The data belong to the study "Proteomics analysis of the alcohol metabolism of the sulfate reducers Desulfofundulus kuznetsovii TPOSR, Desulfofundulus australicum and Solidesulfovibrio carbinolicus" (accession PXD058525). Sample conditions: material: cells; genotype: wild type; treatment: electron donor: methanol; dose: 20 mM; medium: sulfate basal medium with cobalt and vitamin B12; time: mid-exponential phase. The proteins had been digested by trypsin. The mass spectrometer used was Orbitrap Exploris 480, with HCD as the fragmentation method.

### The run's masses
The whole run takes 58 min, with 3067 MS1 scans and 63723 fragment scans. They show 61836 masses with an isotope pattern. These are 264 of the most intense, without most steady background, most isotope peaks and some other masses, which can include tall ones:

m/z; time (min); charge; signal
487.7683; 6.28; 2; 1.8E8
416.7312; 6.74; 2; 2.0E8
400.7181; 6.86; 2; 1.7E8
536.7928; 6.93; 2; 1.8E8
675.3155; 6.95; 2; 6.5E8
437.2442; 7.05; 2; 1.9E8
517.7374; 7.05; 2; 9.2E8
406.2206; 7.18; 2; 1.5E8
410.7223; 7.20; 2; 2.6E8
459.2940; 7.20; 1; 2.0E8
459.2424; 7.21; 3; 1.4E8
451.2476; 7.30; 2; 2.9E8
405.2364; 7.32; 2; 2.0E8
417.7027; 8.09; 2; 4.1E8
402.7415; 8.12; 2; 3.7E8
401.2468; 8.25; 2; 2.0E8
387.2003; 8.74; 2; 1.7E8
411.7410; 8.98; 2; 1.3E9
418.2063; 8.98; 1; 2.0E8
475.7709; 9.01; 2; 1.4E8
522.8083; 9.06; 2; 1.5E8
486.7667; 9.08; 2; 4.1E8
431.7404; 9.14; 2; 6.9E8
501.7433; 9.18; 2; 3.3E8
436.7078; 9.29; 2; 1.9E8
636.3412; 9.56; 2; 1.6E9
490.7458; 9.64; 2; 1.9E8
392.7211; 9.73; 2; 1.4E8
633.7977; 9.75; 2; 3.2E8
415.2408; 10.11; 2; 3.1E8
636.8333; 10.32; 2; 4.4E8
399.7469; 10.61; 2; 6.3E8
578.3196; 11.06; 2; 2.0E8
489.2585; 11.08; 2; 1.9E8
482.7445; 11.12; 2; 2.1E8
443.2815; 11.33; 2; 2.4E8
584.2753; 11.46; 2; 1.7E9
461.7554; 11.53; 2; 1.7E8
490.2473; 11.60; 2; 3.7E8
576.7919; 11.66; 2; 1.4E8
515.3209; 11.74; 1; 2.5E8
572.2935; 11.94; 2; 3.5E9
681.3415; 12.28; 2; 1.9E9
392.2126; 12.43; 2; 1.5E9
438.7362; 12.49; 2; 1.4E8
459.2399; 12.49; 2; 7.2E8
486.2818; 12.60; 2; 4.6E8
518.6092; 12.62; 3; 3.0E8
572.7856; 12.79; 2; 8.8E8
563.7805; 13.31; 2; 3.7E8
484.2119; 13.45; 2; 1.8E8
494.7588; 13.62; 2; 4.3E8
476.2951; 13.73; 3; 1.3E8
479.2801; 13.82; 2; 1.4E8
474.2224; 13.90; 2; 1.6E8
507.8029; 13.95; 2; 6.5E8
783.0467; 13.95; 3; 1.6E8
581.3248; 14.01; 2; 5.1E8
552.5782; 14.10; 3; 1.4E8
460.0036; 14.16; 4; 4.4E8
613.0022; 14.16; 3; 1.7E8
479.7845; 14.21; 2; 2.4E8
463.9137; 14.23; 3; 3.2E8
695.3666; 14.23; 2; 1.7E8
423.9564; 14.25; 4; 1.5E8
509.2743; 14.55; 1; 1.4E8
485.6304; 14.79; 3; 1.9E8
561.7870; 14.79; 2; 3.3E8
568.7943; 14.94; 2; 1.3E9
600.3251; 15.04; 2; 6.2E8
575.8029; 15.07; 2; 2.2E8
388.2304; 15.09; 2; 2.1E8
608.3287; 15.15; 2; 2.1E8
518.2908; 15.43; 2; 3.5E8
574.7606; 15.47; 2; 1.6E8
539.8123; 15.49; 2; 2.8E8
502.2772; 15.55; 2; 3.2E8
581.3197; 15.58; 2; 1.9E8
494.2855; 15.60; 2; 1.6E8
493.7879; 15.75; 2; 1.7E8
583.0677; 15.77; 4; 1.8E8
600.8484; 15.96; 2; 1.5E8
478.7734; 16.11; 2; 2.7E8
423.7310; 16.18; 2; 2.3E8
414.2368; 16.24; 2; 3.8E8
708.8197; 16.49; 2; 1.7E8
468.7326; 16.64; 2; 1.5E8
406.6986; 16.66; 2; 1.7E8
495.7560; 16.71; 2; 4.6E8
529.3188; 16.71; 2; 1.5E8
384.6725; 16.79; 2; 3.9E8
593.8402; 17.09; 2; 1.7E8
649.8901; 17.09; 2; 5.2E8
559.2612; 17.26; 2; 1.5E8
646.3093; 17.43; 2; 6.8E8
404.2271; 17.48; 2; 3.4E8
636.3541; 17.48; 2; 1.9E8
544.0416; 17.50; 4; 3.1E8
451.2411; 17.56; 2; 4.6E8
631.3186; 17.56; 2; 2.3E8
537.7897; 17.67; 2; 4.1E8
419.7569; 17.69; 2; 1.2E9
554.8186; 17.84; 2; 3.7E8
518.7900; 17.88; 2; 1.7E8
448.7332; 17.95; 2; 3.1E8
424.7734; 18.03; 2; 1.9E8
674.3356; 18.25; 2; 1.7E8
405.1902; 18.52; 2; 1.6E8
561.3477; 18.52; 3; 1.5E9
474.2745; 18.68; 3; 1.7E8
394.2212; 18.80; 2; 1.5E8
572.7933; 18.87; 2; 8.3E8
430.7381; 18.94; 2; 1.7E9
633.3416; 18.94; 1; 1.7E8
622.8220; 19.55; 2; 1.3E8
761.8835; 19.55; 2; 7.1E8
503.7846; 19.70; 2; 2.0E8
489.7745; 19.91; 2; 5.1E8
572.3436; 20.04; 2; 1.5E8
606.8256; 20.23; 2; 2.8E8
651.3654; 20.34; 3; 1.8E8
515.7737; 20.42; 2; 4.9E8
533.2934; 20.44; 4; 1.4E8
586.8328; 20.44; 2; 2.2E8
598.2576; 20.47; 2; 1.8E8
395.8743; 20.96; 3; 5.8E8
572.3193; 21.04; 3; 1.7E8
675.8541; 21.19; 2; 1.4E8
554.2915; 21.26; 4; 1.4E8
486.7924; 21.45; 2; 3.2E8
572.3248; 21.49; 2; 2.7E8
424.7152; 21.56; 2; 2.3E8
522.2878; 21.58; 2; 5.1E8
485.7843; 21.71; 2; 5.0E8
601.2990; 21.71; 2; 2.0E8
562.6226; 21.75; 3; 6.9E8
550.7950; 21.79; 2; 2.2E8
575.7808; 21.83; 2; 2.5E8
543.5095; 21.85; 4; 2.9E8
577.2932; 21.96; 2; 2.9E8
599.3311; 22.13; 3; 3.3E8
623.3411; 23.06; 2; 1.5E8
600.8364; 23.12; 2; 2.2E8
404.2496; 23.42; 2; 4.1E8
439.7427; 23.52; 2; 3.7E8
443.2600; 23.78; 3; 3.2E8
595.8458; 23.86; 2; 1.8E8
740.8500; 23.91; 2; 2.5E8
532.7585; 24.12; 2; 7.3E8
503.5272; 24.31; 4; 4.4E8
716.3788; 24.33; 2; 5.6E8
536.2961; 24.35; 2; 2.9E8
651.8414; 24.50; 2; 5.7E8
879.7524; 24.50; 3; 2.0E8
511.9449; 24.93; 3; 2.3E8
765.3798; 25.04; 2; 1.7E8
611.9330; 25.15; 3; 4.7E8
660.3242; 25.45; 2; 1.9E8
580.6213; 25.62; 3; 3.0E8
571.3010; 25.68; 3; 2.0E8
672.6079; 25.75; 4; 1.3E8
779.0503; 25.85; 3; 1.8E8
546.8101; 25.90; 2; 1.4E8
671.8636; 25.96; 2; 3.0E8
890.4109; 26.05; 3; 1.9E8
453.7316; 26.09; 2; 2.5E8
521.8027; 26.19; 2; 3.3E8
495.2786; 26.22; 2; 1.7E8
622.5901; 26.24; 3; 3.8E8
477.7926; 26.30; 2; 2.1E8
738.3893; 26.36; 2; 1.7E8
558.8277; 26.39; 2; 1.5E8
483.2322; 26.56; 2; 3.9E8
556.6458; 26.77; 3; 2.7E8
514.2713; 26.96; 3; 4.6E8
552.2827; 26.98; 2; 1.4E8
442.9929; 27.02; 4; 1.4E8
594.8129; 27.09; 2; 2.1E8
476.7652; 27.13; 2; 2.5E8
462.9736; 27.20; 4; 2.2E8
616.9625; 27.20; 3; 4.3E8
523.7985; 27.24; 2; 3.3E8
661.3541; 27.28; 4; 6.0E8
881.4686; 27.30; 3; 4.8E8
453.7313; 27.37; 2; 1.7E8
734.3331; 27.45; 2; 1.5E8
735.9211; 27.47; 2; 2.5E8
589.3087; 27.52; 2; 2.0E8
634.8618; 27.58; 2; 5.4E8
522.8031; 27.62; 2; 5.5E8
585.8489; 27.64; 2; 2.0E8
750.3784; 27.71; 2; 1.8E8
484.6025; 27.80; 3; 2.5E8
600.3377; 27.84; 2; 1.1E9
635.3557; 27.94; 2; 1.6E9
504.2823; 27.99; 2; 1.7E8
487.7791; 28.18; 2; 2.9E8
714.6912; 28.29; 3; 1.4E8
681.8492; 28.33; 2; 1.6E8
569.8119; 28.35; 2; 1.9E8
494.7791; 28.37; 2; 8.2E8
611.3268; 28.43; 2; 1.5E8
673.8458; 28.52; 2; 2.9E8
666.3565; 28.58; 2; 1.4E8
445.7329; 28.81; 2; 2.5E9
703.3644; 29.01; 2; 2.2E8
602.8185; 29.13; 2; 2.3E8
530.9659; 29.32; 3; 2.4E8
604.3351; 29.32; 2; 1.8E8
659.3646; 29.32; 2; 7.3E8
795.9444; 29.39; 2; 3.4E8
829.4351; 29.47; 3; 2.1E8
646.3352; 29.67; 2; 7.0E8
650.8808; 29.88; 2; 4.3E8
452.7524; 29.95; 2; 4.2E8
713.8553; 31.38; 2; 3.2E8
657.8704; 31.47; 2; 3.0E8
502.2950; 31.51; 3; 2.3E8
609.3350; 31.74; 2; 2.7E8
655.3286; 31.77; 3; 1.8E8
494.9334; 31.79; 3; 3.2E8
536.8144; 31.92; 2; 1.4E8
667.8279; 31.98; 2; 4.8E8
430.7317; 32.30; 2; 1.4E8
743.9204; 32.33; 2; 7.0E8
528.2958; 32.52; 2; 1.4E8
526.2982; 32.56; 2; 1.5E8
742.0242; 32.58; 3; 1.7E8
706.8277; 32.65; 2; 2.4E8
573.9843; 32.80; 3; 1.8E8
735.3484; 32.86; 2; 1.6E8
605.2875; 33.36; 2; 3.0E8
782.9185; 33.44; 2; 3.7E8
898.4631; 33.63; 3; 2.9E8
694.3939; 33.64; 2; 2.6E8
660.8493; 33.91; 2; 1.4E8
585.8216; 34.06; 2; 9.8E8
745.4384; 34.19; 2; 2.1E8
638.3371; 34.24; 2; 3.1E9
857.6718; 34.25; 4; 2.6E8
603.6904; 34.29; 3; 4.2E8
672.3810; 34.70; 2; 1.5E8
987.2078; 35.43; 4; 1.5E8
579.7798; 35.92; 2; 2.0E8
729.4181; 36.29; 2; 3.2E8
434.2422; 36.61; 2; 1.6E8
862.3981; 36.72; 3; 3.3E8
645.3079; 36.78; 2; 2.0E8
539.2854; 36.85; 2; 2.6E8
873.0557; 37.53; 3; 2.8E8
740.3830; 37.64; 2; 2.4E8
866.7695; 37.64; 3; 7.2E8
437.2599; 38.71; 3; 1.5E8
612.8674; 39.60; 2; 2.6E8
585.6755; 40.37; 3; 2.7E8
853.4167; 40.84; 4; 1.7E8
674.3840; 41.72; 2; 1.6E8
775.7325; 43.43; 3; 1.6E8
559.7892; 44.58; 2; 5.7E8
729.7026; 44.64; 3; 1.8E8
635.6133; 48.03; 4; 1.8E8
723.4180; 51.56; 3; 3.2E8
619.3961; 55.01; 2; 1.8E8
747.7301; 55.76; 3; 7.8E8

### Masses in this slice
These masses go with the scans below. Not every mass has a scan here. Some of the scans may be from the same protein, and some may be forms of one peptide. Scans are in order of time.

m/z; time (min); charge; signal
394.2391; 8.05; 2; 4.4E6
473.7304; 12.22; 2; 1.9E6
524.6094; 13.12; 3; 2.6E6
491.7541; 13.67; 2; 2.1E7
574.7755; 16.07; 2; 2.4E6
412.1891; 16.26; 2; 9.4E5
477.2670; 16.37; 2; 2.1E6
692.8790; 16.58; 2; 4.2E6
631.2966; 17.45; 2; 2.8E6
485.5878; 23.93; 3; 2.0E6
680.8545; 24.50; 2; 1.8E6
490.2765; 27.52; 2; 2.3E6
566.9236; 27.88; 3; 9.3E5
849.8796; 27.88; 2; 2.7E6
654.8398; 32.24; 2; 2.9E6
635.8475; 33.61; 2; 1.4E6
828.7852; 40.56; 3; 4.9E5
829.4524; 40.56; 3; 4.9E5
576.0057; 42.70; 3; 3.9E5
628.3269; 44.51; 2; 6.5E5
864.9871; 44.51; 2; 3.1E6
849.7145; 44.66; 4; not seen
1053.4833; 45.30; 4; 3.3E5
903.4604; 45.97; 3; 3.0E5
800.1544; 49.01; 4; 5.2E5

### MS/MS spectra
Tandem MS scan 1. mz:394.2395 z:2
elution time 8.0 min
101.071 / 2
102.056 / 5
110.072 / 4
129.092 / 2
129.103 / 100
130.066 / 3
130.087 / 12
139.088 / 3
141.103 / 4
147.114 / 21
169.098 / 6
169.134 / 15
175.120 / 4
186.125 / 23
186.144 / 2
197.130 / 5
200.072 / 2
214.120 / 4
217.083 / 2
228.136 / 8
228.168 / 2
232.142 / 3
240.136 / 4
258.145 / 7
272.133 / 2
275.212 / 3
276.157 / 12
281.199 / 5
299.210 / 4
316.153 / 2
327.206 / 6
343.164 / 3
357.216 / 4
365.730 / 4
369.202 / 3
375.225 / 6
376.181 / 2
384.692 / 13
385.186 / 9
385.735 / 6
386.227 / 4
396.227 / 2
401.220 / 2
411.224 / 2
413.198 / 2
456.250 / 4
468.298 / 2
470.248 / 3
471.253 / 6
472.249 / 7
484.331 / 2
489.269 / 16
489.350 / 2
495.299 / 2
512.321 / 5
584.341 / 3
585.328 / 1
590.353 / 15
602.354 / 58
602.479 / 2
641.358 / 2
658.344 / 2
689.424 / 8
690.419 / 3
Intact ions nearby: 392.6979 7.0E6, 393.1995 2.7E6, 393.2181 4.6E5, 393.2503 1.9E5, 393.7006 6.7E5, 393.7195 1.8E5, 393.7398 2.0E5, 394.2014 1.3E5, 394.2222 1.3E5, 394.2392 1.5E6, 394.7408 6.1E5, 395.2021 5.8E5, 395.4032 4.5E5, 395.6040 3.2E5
Best candidate: GKLNVEK
P(correct): 0.99
Protein: Uncharacterized protein (C3Y92_10070, A0A4P6HK11, Solidesulfovibrio carbinolicus)
Identified fragments: imm E 102.056, y1-H2O 129.103, y1-NH3 130.087, y1 147.114, b2-NH3 169.098, b2 186.125, int. NV 214.120, int. LN 228.136, y2-H2O 258.145, y2 276.157, b3-H2O 281.199, b3 299.210, int. LNV 327.206, int. NVE 343.164, y3-H2O 357.216, y6++ 365.730, y3 375.225, b4-NH3 396.227, int. LNVE 456.250, y4 489.269, b5-NH3 495.299, b5 512.321, y5-H2O 584.341, y5-NH3 585.328, y5 602.354

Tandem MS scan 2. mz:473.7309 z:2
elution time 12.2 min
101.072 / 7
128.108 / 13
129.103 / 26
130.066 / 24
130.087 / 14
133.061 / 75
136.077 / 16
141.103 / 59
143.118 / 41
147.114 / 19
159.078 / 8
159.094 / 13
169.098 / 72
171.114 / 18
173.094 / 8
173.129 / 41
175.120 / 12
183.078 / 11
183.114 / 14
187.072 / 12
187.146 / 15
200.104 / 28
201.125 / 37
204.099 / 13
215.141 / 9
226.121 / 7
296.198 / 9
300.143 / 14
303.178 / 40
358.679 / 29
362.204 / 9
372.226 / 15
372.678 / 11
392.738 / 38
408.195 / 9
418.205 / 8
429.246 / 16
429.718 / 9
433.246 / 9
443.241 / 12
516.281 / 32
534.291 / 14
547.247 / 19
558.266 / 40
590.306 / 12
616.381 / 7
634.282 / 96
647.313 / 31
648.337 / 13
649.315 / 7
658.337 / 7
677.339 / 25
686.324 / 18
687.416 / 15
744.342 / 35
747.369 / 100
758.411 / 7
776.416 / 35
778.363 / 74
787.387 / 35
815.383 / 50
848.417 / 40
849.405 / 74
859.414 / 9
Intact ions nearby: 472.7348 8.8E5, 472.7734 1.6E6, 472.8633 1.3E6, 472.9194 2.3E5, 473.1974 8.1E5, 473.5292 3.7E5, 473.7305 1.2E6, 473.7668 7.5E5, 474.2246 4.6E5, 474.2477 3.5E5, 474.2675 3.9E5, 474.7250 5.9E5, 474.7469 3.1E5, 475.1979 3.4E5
Best candidate: PAMMSGPQK
P(correct): 0.99
Protein: Flagellar motor switch protein FliG (fliG, A0A4P6HRB4, Solidesulfovibrio carbinolicus)
Identified fragments: imm Q 101.072, y1-H2O 129.103, y1-NH3 130.087, a2 141.103, y1 147.114, b2 169.098, b3 300.143, y3 372.226, y4 429.246, y5 516.281, y6 647.313, y7 778.363, y8 849.405
Likely also present: AVELTASQK [z=2] - b2 171.114, y3 362.204, y4 433.246, y5 534.291, y7 776.416

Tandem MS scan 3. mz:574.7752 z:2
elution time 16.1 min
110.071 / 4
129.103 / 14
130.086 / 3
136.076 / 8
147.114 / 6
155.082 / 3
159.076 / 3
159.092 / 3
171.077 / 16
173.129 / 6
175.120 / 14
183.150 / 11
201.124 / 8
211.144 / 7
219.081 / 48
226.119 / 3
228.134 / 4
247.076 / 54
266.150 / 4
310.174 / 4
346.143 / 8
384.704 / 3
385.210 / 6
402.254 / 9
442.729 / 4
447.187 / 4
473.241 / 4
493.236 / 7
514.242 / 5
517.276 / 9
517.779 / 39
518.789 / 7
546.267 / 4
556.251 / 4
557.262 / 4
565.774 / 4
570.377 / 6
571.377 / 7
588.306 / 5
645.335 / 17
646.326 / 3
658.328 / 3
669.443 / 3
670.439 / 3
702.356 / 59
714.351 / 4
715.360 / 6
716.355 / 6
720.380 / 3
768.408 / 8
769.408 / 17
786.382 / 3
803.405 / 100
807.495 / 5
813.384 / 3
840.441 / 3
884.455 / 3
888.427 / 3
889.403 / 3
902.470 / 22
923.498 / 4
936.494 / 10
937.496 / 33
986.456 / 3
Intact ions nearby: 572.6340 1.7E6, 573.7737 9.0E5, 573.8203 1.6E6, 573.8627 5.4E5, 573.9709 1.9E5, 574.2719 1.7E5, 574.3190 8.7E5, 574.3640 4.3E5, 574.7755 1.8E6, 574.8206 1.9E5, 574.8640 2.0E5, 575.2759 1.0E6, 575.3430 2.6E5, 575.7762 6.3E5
Best candidate: DMVTGGADQVR
P(correct): 0.99
Protein: Flagellar motor switch protein FliG (fliG, A0A4P6HRB4, Solidesulfovibrio carbinolicus)
Identified fragments: int. TG 159.076, int. VT-CO 173.129, y1 175.120, int. VT 201.124, a2 219.081, int. QV 228.134, b2 247.076, b3 346.143, y9-H2O++ 442.729, b4 447.187, y4 517.276, precursor-H2O++ 565.774, y5 588.306, y6 645.335, y7 702.356, y8-NH3 786.382, y8 803.405, y9-H2O 884.455, y9 902.470

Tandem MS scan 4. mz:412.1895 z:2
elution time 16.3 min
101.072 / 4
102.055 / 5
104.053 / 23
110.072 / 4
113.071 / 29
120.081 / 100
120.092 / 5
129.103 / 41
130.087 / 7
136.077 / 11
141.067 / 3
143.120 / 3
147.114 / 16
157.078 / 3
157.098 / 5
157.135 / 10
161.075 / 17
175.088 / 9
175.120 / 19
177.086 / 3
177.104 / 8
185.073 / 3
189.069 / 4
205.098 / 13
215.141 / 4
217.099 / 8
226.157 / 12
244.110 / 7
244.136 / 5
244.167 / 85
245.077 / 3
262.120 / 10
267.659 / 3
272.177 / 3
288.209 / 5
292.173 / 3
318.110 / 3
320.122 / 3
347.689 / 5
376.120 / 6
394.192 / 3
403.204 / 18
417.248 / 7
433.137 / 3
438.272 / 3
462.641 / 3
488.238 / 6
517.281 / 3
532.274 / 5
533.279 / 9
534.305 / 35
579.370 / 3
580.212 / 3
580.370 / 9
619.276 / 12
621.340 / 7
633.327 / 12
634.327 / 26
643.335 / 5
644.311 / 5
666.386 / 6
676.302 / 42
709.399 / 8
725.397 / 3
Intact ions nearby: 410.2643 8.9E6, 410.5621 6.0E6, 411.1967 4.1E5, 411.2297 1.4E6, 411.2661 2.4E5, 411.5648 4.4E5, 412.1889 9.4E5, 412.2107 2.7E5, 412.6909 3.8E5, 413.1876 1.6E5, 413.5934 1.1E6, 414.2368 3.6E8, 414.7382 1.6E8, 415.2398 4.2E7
Best candidate: FGMEDPK
P(correct): 0.98
Protein: Serine/threonine protein kinase (C3Y92_10970, A0A4P6HLX8, Solidesulfovibrio carbinolicus)
Identified fragments: imm E 102.055, imm M 104.053, imm F 120.081, y1-H2O 129.103, y1-NH3 130.087, y1 147.114, int. GM-CO 161.075, a2 177.104, int. GM 189.069, b2 205.098, y2-H2O 226.157, y2 244.167, int. ED 245.077, int. MED 376.120, y4 488.238, b5 580.212, y5 619.276, y6 676.302

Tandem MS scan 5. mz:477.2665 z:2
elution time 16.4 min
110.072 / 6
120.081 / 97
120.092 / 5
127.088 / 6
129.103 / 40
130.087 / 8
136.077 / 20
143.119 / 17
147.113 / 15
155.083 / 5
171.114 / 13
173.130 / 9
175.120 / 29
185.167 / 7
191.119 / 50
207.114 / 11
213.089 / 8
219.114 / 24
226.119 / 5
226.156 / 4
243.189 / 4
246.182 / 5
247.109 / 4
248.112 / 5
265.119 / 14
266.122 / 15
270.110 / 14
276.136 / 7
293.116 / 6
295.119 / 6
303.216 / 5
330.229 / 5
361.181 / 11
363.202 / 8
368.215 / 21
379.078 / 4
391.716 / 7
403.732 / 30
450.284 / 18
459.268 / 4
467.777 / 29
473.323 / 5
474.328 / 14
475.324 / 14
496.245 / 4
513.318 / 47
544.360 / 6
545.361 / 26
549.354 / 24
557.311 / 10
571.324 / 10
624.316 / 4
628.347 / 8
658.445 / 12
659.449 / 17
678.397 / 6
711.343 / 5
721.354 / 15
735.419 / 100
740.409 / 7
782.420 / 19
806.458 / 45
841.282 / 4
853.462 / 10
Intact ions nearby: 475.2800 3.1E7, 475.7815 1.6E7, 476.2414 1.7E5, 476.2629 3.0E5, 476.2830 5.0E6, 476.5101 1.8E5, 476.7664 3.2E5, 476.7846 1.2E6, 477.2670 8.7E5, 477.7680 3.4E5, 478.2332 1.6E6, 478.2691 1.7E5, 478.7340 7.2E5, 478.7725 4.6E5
Best candidate: FAGEVFKR
P(correct): 0.99
Protein: Flagellar motor switch protein FliG (fliG, A0A4P6HRB4, Solidesulfovibrio carbinolicus)
Identified fragments: imm F 120.081, y1 175.120, a2 191.119, b2 219.114, b3 276.136, y2 303.216, y6++ 368.215, y7++ 403.732, y3 450.284, y4 549.354, y5 678.397, y6 735.419, y7 806.458
Likely also present: VAGPDPAGLR [z=2] - b2 171.114, y5 513.318, y6 628.347, y8 782.420, y9 853.462

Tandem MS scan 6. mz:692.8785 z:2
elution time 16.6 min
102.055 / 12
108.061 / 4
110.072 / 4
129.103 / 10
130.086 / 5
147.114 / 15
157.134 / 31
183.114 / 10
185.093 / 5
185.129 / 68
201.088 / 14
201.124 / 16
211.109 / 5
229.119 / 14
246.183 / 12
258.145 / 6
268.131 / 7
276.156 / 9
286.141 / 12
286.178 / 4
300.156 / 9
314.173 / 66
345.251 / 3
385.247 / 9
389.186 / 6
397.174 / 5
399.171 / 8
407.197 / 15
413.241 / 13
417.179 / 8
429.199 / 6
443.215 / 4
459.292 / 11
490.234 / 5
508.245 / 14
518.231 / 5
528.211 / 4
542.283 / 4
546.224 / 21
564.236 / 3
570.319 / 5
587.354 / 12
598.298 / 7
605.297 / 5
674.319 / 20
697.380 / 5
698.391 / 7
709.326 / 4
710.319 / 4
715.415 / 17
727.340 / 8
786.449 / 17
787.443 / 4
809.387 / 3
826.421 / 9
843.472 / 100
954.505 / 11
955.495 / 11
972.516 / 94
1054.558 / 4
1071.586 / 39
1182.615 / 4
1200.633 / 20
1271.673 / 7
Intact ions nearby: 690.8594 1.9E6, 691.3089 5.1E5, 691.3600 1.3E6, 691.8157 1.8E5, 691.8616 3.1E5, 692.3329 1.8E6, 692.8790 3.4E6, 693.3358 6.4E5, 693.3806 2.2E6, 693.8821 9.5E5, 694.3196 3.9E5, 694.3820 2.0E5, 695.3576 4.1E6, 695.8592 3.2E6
Best candidate: LAEVEGAQQNVVK
P(correct): 0.99
Protein: Flagellar motor switch protein FliG (fliG, A0A4P6HRB4, Solidesulfovibrio carbinolicus)
Identified fragments: imm E 102.055, y1-H2O 129.103, y1-NH3 130.086, y1 147.114, a2 157.134, b2 185.129, int. AE 201.088, int. EV-CO 201.124, int. EV-H2O 211.109, int. EV 229.119, y2 246.183, int. VEG-H2O 268.131, int. VEG 286.141, a3 286.178, int. AEV 300.156, b3 314.173, y3 345.251, a4 385.247, b4 413.241, int. AEVE 429.199, y4 459.292, b5 542.283, y5 587.354, y6-NH3 698.391, y6 715.415, y7 786.449, y8 843.472, y9-H2O 954.505, y9-NH3 955.495, y9 972.516, y10-NH3 1054.558, y10 1071.586, y11-H2O 1182.615, y11 1200.633, y12 1271.673

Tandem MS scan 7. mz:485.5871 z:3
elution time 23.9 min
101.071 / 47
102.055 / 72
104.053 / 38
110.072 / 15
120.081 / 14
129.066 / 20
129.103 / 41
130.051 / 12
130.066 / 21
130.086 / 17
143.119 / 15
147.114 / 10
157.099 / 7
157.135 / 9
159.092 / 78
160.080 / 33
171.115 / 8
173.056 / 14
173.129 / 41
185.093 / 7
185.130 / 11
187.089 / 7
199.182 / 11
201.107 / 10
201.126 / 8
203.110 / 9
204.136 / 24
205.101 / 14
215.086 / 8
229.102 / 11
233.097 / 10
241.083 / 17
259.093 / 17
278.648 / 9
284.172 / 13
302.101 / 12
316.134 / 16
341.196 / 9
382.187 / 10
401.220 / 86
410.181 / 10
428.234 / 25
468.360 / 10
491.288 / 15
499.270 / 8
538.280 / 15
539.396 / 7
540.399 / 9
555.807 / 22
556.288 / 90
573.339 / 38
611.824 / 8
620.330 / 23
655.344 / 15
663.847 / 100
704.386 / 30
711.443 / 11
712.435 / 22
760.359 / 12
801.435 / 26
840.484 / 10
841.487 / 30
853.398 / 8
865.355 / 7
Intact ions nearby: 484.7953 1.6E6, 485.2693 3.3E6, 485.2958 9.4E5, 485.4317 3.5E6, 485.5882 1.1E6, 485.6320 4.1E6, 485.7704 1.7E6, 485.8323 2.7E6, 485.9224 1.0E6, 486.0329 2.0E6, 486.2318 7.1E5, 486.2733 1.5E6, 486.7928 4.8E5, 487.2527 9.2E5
Best candidate: GASEELRDKFFR
P(correct): 0.90
Protein: Flagellar motor switch protein FliG (fliG, A0A4P6HRB4, Solidesulfovibrio carbinolicus)
Identified fragments: a2 101.071, imm E 102.055, imm F 120.081, b2 129.066, y7++ 491.288, y8++ 555.807, y9++ 620.330, y10++ 663.847

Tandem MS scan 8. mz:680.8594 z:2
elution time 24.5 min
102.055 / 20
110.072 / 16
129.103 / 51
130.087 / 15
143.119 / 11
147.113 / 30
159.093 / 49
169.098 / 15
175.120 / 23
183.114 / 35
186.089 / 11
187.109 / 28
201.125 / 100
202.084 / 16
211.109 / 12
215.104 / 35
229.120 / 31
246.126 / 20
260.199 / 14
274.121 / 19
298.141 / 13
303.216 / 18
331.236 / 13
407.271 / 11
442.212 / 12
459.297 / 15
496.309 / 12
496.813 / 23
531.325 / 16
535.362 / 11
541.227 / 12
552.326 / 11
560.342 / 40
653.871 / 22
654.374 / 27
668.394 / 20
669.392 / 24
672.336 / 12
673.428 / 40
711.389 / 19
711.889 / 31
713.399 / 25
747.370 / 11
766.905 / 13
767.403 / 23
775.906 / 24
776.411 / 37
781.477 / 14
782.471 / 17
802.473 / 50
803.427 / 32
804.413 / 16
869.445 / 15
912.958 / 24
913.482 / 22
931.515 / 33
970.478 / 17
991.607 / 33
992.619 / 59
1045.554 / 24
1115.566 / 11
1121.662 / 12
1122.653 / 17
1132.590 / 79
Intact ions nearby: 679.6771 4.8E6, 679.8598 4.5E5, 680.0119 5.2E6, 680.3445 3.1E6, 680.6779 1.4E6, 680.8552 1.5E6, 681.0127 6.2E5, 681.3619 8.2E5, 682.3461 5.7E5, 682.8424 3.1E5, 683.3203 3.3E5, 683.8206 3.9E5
Best candidate: EVSNEELTQALK
P(correct): 0.99
Protein: Flagellar motor switch protein FliG (fliG, A0A4P6HRB4, Solidesulfovibrio carbinolicus)
Identified fragments: a1 102.055, y1-H2O 129.103, y1-NH3 130.087, y1 147.113, a2 201.125, b2-H2O 211.109, b2 229.120, y2 260.199, b3-H2O 298.141, y3 331.236, y4 459.297, b5-H2O 541.227, y5 560.342, precursor-NH3++ 672.336, y6 673.428, y7 802.473, y8 931.515, y9 1045.554, y10-NH3 1115.566, y10 1132.590

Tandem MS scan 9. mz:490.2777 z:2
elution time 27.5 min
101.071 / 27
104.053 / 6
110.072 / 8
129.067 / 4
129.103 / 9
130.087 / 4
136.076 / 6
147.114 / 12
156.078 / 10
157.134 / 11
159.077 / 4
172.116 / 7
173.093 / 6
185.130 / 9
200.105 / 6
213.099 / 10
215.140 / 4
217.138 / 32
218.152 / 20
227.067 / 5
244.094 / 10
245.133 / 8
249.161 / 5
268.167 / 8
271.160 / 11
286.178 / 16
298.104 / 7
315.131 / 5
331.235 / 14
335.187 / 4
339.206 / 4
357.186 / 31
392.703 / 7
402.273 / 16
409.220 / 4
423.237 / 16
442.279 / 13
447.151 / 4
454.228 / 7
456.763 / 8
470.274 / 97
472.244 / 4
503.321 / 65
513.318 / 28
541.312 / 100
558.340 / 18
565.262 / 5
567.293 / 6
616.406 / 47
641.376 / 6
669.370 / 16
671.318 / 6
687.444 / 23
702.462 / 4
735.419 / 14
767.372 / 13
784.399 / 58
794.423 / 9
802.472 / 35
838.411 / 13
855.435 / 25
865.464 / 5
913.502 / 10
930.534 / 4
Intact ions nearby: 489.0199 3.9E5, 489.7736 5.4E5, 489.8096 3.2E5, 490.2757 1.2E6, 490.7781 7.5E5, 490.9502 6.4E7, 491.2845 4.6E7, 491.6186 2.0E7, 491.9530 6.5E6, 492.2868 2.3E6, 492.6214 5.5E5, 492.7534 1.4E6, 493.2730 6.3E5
Best candidate: MIAAGLPLHG
P(correct): 0.90
Protein: Uncharacterized protein (C3Y92_17930, A0A4P6HQN4, Solidesulfovibrio carbinolicus)
Identified fragments: imm M 104.053, imm H 110.072, y2 213.099, a2 217.138, b2 245.133, y4 423.237, y8 735.419
Likely also present: RAELAQDAITALAK [z=3] - y1 147.114, y2 218.152, y3 331.235, b3 357.186, y4 402.273, b4 470.274, y5 503.321, b5 541.312, y6 616.406, b6 669.370, y7 687.444, b7 784.399, y8 802.472, b8 855.435

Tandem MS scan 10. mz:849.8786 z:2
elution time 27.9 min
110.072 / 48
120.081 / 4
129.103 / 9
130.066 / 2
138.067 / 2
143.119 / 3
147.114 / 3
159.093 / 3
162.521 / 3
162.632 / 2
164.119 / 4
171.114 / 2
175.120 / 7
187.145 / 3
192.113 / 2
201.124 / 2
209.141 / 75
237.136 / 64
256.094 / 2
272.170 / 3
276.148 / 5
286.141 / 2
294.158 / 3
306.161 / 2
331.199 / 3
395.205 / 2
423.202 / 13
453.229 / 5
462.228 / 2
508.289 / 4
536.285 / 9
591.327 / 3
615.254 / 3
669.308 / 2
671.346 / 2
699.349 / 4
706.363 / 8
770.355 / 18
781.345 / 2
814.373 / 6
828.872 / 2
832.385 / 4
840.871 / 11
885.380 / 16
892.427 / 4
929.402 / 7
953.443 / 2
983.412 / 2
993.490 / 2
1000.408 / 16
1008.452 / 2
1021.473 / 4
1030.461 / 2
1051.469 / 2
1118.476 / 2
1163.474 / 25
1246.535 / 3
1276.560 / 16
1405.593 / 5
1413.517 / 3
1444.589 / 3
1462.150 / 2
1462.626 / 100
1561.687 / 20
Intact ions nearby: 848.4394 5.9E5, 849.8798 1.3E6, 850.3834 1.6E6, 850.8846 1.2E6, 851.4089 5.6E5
Best candidate: HVGELYDDTSEFMR
P(correct): 0.99
Protein: Serine/threonine protein kinase (C3Y92_10970, A0A4P6HLX8, Solidesulfovibrio carbinolicus)
Identified fragments: imm H 110.072, imm F 120.081, y1 175.120, a2 209.141, b2 237.136, b3-H2O 276.148, int. VGE 286.141, b3 294.158, y2 306.161, a4 395.205, b4 423.202, y3 453.229, a5 508.289, b5 536.285, y5 669.308, b6 699.349, y6 770.355, y13++ 781.345, b7 814.373, precursor-H2O++ 840.871, y7 885.380, b8 929.402, y8 1000.408, b9 1030.461, y9 1163.474, b11 1246.535, y10 1276.560, y11 1405.593, y12 1462.626, y13 1561.687

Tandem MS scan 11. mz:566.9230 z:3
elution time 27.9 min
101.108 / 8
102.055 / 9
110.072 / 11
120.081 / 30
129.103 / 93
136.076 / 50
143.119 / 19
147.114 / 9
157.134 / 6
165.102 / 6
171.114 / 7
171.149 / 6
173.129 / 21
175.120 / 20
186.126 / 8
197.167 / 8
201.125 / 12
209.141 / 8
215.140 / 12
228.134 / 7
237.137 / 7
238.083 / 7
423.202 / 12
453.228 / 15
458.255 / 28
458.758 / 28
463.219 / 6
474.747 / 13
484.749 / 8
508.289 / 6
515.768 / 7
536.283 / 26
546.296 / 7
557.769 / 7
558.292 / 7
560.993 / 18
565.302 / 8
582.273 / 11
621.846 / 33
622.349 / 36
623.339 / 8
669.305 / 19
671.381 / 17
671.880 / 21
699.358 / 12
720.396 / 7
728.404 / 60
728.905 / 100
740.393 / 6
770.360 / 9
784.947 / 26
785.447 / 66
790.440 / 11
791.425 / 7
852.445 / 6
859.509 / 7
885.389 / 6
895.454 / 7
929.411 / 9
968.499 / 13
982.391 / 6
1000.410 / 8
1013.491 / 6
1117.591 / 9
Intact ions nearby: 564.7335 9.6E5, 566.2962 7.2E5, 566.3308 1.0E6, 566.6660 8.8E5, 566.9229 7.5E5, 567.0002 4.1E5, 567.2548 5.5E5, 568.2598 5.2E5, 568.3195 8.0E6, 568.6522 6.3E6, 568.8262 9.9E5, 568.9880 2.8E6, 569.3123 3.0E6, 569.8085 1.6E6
The same neutral mass as scan 10, at another charge and at about the same time. The peaks in common include that scan's b6, b8, y1, y3, y5, y6, y7 and y8.
Best candidate: HVGELYDDTSEFMR
P(correct): 0.99
Protein: Serine/threonine protein kinase (C3Y92_10970, A0A4P6HLX8, Solidesulfovibrio carbinolicus)
Identified fragments: imm E 102.055, imm H 110.072, imm F 120.081, imm Y 136.076, y1 175.120, a2 209.141, b2 237.137, b4 423.202, y3 453.228, int. GELY 463.219, a5 508.289, b5 536.283, y4 582.273, y5 669.305, b6 699.358, y6 770.360, y7 885.389, b8 929.411, y8-H2O 982.391, y8 1000.410

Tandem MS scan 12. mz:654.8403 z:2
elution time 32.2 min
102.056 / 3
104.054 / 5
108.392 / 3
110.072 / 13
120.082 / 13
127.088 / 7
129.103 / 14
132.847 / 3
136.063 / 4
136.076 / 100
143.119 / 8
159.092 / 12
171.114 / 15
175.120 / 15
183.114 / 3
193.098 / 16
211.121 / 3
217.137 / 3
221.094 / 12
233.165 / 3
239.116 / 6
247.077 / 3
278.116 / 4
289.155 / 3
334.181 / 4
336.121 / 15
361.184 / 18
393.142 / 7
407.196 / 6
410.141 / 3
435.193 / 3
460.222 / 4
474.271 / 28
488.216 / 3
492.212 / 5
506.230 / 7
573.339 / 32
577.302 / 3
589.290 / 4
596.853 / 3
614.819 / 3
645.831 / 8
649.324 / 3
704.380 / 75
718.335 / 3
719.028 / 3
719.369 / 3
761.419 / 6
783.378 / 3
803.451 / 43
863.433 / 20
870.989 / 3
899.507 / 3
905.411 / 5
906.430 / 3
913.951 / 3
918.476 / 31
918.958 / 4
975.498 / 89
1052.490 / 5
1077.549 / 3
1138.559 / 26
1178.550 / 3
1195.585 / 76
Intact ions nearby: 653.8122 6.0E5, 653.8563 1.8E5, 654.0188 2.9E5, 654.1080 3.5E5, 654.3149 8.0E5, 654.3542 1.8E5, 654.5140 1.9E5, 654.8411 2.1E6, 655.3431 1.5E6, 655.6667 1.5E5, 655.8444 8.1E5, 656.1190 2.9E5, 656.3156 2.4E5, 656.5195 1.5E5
Best candidate: IGYGDVMVLGER
P(correct): 0.99
Protein: Serine/threonine protein kinase (C3Y92_10970, A0A4P6HLX8, Solidesulfovibrio carbinolicus)
Identified fragments: imm E 102.056, imm M 104.054, imm Y 136.076, a2 143.119, b2 171.114, y1 175.120, int. GY-CO 193.098, int. GY 221.094, int. GYG 278.116, b3 334.181, int. YGD 336.121, y3 361.184, int. GYGD 393.142, int. YGDV 435.193, y4 474.271, b5-H2O 488.216, b5 506.230, y5 573.339, y11-H2O++ 589.290, precursor-H2O++ 645.831, y6 704.380, b7-H2O 718.335, y7 803.451, y8 918.476, y9 975.498, y10 1138.559, y11-NH3 1178.550, y11 1195.585

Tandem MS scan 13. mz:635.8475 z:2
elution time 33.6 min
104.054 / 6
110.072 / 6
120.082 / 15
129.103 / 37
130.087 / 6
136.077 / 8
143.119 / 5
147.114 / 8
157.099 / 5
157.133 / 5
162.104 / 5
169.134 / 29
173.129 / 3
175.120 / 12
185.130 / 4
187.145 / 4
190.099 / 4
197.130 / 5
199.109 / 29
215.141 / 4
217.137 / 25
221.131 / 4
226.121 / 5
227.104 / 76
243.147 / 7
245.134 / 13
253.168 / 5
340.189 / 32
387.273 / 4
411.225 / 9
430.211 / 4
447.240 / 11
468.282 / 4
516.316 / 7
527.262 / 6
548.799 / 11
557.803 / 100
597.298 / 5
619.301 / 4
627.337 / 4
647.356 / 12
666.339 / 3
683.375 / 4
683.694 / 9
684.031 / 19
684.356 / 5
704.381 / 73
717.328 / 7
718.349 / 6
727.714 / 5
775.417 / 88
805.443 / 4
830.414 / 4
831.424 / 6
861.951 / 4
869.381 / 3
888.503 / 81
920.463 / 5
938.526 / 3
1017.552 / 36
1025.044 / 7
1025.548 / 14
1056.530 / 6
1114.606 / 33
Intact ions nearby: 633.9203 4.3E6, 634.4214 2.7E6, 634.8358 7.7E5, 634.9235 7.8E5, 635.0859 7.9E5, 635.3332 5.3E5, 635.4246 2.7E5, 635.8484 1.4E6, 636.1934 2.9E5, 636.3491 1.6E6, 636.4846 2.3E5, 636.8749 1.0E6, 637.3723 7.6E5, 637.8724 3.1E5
Best candidate: GVPELAGMEVLR
P(correct): 0.99
Protein: EVE domain-containing protein (C3Y92_17570, A0A4P6HNW9, Solidesulfovibrio carbinolicus)
Identified fragments: imm M 104.054, a2 129.103, b2 157.099, int. LA-CO 157.133, int. VP-CO 169.134, y1 175.120, int. LA 185.130, int. VP 197.130, int. PE-CO 199.109, int. PE 227.104, int. PEL 340.189, y3 387.273, int. PELA 411.225, y4 516.316, y10-H2O++ 548.799, y10++ 557.803, precursor-NH3++ 627.337, y5 647.356, y6 704.381, y7 775.417, y8 888.503, y9 1017.552, y10 1114.606

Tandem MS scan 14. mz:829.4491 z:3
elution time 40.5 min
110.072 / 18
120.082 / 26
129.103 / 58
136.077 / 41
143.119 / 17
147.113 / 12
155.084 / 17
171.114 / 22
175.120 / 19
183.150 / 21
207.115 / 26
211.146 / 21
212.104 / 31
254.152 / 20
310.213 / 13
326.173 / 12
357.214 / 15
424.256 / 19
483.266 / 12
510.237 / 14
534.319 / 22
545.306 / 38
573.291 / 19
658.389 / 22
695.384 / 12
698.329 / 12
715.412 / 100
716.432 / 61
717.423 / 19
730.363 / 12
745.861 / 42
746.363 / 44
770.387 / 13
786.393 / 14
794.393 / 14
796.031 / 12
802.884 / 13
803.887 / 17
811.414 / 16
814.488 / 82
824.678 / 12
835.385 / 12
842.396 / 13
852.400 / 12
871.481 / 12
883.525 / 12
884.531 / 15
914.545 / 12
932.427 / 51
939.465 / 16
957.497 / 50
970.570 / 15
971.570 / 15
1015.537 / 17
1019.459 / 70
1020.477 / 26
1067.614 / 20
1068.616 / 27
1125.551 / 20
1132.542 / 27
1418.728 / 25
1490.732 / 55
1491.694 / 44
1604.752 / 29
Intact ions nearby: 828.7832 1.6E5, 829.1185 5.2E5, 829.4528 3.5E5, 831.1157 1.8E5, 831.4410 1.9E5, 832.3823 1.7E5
Best candidate: LGDGLLFYHSVTN(deam)PGVVGLAEVAR isolated at M+1
P(correct): 0.80
Could also be: LGDGLLFYHSVTNPGVVGLAEVAR isolated at M+2 (0.05)
Protein: EVE domain-containing protein (C3Y92_17570, A0A4P6HNW9, Solidesulfovibrio carbinolicus)
Identified fragments for the first candidate: imm H 110.072, imm F 120.082, imm Y 136.077, a2 143.119, b2 171.114, y1 175.120, int. PGV 254.152, y11++ 534.319, y5 545.306, y6 658.389, y7 715.412, y8 814.488, y10 970.570, y10 M+1 971.570, y19++ 1015.537, y11 1067.614, y11 M+1 1068.616

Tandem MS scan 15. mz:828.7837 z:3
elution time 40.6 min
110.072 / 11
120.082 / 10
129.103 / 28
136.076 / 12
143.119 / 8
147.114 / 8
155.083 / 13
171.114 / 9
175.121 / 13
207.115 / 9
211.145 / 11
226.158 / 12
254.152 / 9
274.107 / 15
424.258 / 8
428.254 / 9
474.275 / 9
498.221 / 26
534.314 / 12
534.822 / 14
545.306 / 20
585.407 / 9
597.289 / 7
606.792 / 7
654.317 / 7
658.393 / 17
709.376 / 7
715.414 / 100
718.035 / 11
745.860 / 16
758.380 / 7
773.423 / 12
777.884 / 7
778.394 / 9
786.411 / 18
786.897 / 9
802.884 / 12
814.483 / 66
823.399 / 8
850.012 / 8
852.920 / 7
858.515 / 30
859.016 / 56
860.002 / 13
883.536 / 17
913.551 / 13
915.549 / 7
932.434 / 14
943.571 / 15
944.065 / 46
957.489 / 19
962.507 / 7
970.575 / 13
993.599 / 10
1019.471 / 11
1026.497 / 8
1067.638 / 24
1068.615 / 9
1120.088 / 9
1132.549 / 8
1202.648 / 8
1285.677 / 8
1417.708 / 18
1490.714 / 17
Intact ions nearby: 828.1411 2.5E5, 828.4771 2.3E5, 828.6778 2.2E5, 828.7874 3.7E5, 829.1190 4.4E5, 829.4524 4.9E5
Best candidate: LGDGLLFYHSVTNPGVVGLAEVAR
P(correct): 0.90
Protein: EVE domain-containing protein (C3Y92_17570, A0A4P6HNW9, Solidesulfovibrio carbinolicus)
Identified fragments: imm H 110.072, imm F 120.082, imm Y 136.076, a2 143.119, int. PG 155.083, b2 171.114, y1 175.121, int. PGV 254.152, y4 474.275, y11++ 534.314, y5 545.306, y6 658.393, b13++ 709.376, y7 715.414, b15-NH3++ 777.884, b15++ 786.411, y8 814.483, y9 913.551, y10 970.575, y11 1067.638, b22++ 1120.088, b11 1202.648, b12-H2O 1285.677, b13 1417.708

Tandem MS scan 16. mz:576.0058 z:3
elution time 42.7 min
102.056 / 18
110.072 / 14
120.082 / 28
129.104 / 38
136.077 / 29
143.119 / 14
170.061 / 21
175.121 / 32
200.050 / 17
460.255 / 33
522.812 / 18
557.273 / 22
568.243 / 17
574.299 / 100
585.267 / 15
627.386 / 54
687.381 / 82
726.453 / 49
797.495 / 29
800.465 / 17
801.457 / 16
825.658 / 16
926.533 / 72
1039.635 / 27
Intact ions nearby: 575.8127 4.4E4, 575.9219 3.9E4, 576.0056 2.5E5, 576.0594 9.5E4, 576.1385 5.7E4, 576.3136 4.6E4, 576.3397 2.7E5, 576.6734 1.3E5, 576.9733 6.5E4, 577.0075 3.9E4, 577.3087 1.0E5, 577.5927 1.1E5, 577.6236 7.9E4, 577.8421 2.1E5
Best candidate: KVGGITAVAEILNAVDR
P(correct): 0.99
Protein: Flagellar motor switch protein FliG (fliG, A0A4P6HRB4, Solidesulfovibrio carbinolicus)
Identified fragments: imm E 102.056, y1 175.121, y4 460.255, y5-NH3 557.273, y5 574.299, b7 627.386, y6 687.381, b8 726.453, b9 797.495, y7 800.465, b10 926.533, b11 1039.635

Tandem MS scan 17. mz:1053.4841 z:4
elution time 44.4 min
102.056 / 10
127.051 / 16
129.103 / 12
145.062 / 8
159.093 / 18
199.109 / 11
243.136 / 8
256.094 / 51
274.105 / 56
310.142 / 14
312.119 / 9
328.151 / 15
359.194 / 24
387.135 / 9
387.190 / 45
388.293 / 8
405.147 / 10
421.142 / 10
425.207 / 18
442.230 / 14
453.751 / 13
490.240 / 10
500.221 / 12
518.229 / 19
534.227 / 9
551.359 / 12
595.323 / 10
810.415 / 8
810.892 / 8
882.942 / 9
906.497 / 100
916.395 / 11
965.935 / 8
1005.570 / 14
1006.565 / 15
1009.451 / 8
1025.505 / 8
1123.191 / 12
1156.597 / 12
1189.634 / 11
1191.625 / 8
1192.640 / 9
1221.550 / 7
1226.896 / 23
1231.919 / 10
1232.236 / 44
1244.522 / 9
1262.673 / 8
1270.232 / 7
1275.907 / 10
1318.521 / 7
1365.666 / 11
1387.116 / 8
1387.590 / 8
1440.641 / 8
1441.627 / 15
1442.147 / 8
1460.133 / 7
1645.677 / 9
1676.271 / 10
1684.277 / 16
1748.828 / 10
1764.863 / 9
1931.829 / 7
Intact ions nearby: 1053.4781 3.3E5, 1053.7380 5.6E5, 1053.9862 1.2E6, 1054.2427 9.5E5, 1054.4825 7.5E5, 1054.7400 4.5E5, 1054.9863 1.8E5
Best candidate: not identified

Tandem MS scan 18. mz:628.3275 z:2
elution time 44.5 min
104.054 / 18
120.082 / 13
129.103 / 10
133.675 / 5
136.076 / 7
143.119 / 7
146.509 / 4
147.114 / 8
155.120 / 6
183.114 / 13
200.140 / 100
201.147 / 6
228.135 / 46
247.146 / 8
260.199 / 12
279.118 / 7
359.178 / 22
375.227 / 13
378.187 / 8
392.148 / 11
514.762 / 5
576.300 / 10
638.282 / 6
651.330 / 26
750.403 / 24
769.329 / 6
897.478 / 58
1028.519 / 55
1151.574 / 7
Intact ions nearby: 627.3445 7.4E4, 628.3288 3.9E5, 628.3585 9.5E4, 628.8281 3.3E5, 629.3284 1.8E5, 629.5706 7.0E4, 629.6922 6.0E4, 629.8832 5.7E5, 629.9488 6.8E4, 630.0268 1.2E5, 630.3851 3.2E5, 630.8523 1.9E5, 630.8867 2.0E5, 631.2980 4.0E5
Best candidate: NLMFVFEDIK
P(correct): 0.99
Protein: Flagellar motor switch protein FliG (fliG, A0A4P6HRB4, Solidesulfovibrio carbinolicus)
Identified fragments: imm M 104.054, imm F 120.082, y1-H2O 129.103, y1 147.114, a2 200.140, b2 228.135, int. FV 247.146, y2 260.199, int. MF 279.118, b3 359.178, y3 375.227, int. MFV 378.187, int. FED 392.148, y8++ 514.762, y6 750.403, y7 897.478, y8 1028.519

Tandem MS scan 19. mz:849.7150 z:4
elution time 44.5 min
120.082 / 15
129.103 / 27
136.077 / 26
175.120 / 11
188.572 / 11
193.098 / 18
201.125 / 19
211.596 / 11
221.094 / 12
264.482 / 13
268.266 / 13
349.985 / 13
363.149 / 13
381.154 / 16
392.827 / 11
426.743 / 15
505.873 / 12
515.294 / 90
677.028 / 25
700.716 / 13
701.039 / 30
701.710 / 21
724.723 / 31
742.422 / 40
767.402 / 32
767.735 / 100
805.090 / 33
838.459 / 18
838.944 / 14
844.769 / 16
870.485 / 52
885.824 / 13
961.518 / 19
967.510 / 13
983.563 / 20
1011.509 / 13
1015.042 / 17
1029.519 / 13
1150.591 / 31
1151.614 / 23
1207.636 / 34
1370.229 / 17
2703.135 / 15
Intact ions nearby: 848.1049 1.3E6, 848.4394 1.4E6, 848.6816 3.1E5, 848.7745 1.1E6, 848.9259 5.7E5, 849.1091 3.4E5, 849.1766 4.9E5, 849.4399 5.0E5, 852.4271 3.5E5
Best candidate: NEHPQTLALILGHLHPEQAAELLQNLPSGVR
P(correct): 0.90
Protein: Flagellar motor switch protein FliG (fliG, A0A4P6HRB4, Solidesulfovibrio carbinolicus)
Identified fragments: y1 175.120, b3 381.154, y8-H2O++ 426.743, y5 515.294, b18+++ 677.028, b19+++ 700.716, y7 742.422, b21+++ 767.402, b22+++ 805.090, y8 870.485, y9 983.563, b18++ 1015.042, b21++ 1150.591

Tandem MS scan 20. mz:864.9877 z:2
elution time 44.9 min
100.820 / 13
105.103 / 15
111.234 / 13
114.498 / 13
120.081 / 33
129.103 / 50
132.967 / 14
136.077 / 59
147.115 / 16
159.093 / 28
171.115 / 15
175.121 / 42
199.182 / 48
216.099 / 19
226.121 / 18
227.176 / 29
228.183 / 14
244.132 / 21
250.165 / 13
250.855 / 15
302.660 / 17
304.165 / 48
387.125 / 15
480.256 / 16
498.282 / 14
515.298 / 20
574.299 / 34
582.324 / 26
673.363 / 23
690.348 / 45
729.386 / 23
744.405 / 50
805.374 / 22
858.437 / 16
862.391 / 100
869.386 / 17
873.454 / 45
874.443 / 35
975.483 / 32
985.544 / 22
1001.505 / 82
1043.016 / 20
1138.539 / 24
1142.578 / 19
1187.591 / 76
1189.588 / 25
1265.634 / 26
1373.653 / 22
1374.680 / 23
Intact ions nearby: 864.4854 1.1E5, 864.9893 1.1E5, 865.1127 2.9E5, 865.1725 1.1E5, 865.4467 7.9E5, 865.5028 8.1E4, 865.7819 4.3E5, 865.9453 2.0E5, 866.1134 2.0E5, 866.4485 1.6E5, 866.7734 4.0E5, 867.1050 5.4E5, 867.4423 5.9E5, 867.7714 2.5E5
Best candidate: unknown

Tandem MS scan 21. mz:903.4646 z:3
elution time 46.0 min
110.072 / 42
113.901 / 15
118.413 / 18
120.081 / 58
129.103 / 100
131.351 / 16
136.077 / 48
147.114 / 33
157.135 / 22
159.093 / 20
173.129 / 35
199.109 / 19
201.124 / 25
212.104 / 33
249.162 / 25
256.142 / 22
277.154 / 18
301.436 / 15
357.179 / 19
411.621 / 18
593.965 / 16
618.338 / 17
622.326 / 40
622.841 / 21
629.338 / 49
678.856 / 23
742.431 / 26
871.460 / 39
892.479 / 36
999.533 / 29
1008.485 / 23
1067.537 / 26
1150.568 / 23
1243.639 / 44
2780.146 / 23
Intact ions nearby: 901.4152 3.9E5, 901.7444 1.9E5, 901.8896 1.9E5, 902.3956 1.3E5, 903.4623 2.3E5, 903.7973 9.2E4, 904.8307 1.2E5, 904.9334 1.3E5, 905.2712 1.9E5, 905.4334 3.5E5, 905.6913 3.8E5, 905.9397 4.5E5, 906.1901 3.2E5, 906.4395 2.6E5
Best candidate: YIMETLELDTGPTPFQELGNVSPR isolated at M+1
P(correct): 0.90
Protein: Flagellar motor switch protein FliG (fliG, A0A4P6HRB4, Solidesulfovibrio carbinolicus)
Identified fragments: imm F 120.081, imm Y 136.077, a2 249.162, b2 277.154, int. TGPT 357.179, y11++ 622.326, y6 629.338, y7 742.431, y8 871.460, y9 999.533, y21++ 1150.568, y11 1243.639

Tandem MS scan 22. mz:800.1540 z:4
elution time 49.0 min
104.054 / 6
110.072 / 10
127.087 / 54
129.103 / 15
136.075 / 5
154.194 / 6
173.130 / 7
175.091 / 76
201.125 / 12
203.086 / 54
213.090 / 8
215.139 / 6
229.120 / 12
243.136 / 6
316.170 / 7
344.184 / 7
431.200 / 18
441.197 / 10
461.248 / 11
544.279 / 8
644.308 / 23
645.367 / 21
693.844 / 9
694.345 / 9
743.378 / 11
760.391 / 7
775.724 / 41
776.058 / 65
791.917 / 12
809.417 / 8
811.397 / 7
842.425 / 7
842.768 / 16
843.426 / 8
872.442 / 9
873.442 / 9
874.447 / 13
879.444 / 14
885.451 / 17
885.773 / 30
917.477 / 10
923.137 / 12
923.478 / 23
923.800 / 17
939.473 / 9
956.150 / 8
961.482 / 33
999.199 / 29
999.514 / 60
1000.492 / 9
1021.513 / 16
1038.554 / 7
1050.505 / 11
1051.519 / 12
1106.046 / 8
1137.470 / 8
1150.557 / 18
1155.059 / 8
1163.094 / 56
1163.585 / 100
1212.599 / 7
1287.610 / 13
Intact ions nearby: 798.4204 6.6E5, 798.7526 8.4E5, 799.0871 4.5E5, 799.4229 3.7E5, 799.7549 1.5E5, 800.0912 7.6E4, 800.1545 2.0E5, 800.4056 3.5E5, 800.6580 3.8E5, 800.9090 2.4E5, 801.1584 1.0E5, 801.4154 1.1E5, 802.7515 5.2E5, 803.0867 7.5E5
Best candidate: AMLDIETVPKEQVEEVVHEFNDALQTGR
P(correct): 0.99
Protein: Flagellar motor switch protein FliG (fliG, A0A4P6HRB4, Solidesulfovibrio carbinolicus)
Identified fragments: imm M 104.054, imm H 110.072, int. TV-CO 173.130, a2 175.091, int. TV 201.125, b2 203.086, int. IE-CO 215.139, int. LD 229.120, int. IE 243.136, b3 316.170, int. IET 344.184, b4 431.200, y4 461.248, b5 544.279, y11++ 644.308, y6 645.367, y12++ 693.844, y12++ M+1 694.345, y13++ 743.378, y7 760.391, y20+++ 775.724, y20+++ M+1 776.058, y22+++ 842.425, b8 873.442, y8 874.447, y23+++ 885.451, y24+++ 923.137, y24+++ M+1 923.478, y25+++ 961.482, y9 1021.513, y18++ 1050.505, y19-NH3++ 1106.046, y10 1150.557, y20++ 1163.094, y21++ 1212.599, y11 1287.610

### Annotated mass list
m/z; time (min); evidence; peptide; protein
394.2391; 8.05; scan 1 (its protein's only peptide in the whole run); GKLNVEK; Uncharacterized protein (A0A4P6HK11) (rests on one peptide)
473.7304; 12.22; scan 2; PAMMSGPQK; fliG
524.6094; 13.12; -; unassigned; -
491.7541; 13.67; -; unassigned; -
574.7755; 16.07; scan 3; DMVTGGADQVR; fliG
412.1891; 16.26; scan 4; FGMEDPK; Serine/threonine protein kinase (A0A4P6HLX8)
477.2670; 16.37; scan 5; FAGEVFKR; fliG
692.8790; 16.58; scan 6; LAEVEGAQQNVVK; fliG
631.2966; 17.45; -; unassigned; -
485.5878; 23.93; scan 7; GASEELRDKFFR; fliG
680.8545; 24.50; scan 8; EVSNEELTQALK; fliG
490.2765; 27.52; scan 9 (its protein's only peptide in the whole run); MIAAGLPLHG; Uncharacterized protein (A0A4P6HQN4) (rests on one peptide)
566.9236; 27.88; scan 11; HVGELYDDTSEFMR; Serine/threonine protein kinase (A0A4P6HLX8)
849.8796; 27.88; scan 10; HVGELYDDTSEFMR; Serine/threonine protein kinase (A0A4P6HLX8)
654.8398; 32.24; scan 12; IGYGDVMVLGER; Serine/threonine protein kinase (A0A4P6HLX8)
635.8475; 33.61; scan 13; GVPELAGMEVLR; EVE domain-containing protein (A0A4P6HNW9)
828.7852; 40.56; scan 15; LGDGLLFYHSVTNPGVVGLAEVAR; EVE domain-containing protein (A0A4P6HNW9)
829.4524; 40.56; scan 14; LGDGLLFYHSVTN(deam)PGVVGLAEVAR isolated at M+1 (uncertain); EVE domain-containing protein (A0A4P6HNW9)
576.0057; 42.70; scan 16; KVGGITAVAEILNAVDR; fliG
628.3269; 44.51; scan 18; NLMFVFEDIK; fliG
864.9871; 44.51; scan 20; unassigned; -
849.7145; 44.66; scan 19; NEHPQTLALILGHLHPEQAAELLQNLPSGVR; fliG
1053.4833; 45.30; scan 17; unassigned; -
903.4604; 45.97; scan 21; YIMETLELDTGPTPFQELGNVSPR isolated at M+1; fliG
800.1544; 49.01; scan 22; AMLDIETVPKEQVEEVVHEFNDALQTGR; fliG

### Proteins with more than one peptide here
- Scans 2, 3, 5, 6, 7, 8, 16, 18, 19, 21 and 22: 11 peptides of Flagellar motor switch protein FliG (fliG, A0A4P6HRB4, Solidesulfovibrio carbinolicus). These scans cover residues 2-10, 22-29, 41-79, 93-116, 124-154, 193-209, 232-241, 254-277 and 299-311 of its 333 residues.
- Scans 4, 10, 11 and 12: 3 peptides of Serine/threonine protein kinase (C3Y92_10970, A0A4P6HLX8, Solidesulfovibrio carbinolicus). These scans cover residues 20-45 and 58-64 of its 318 residues.
- Scans 13, 14 and 15: 2 peptides of EVE domain-containing protein (C3Y92_17570, A0A4P6HNW9, Solidesulfovibrio carbinolicus). These scans cover residues 45-68 and 117-128 of its 154 residues.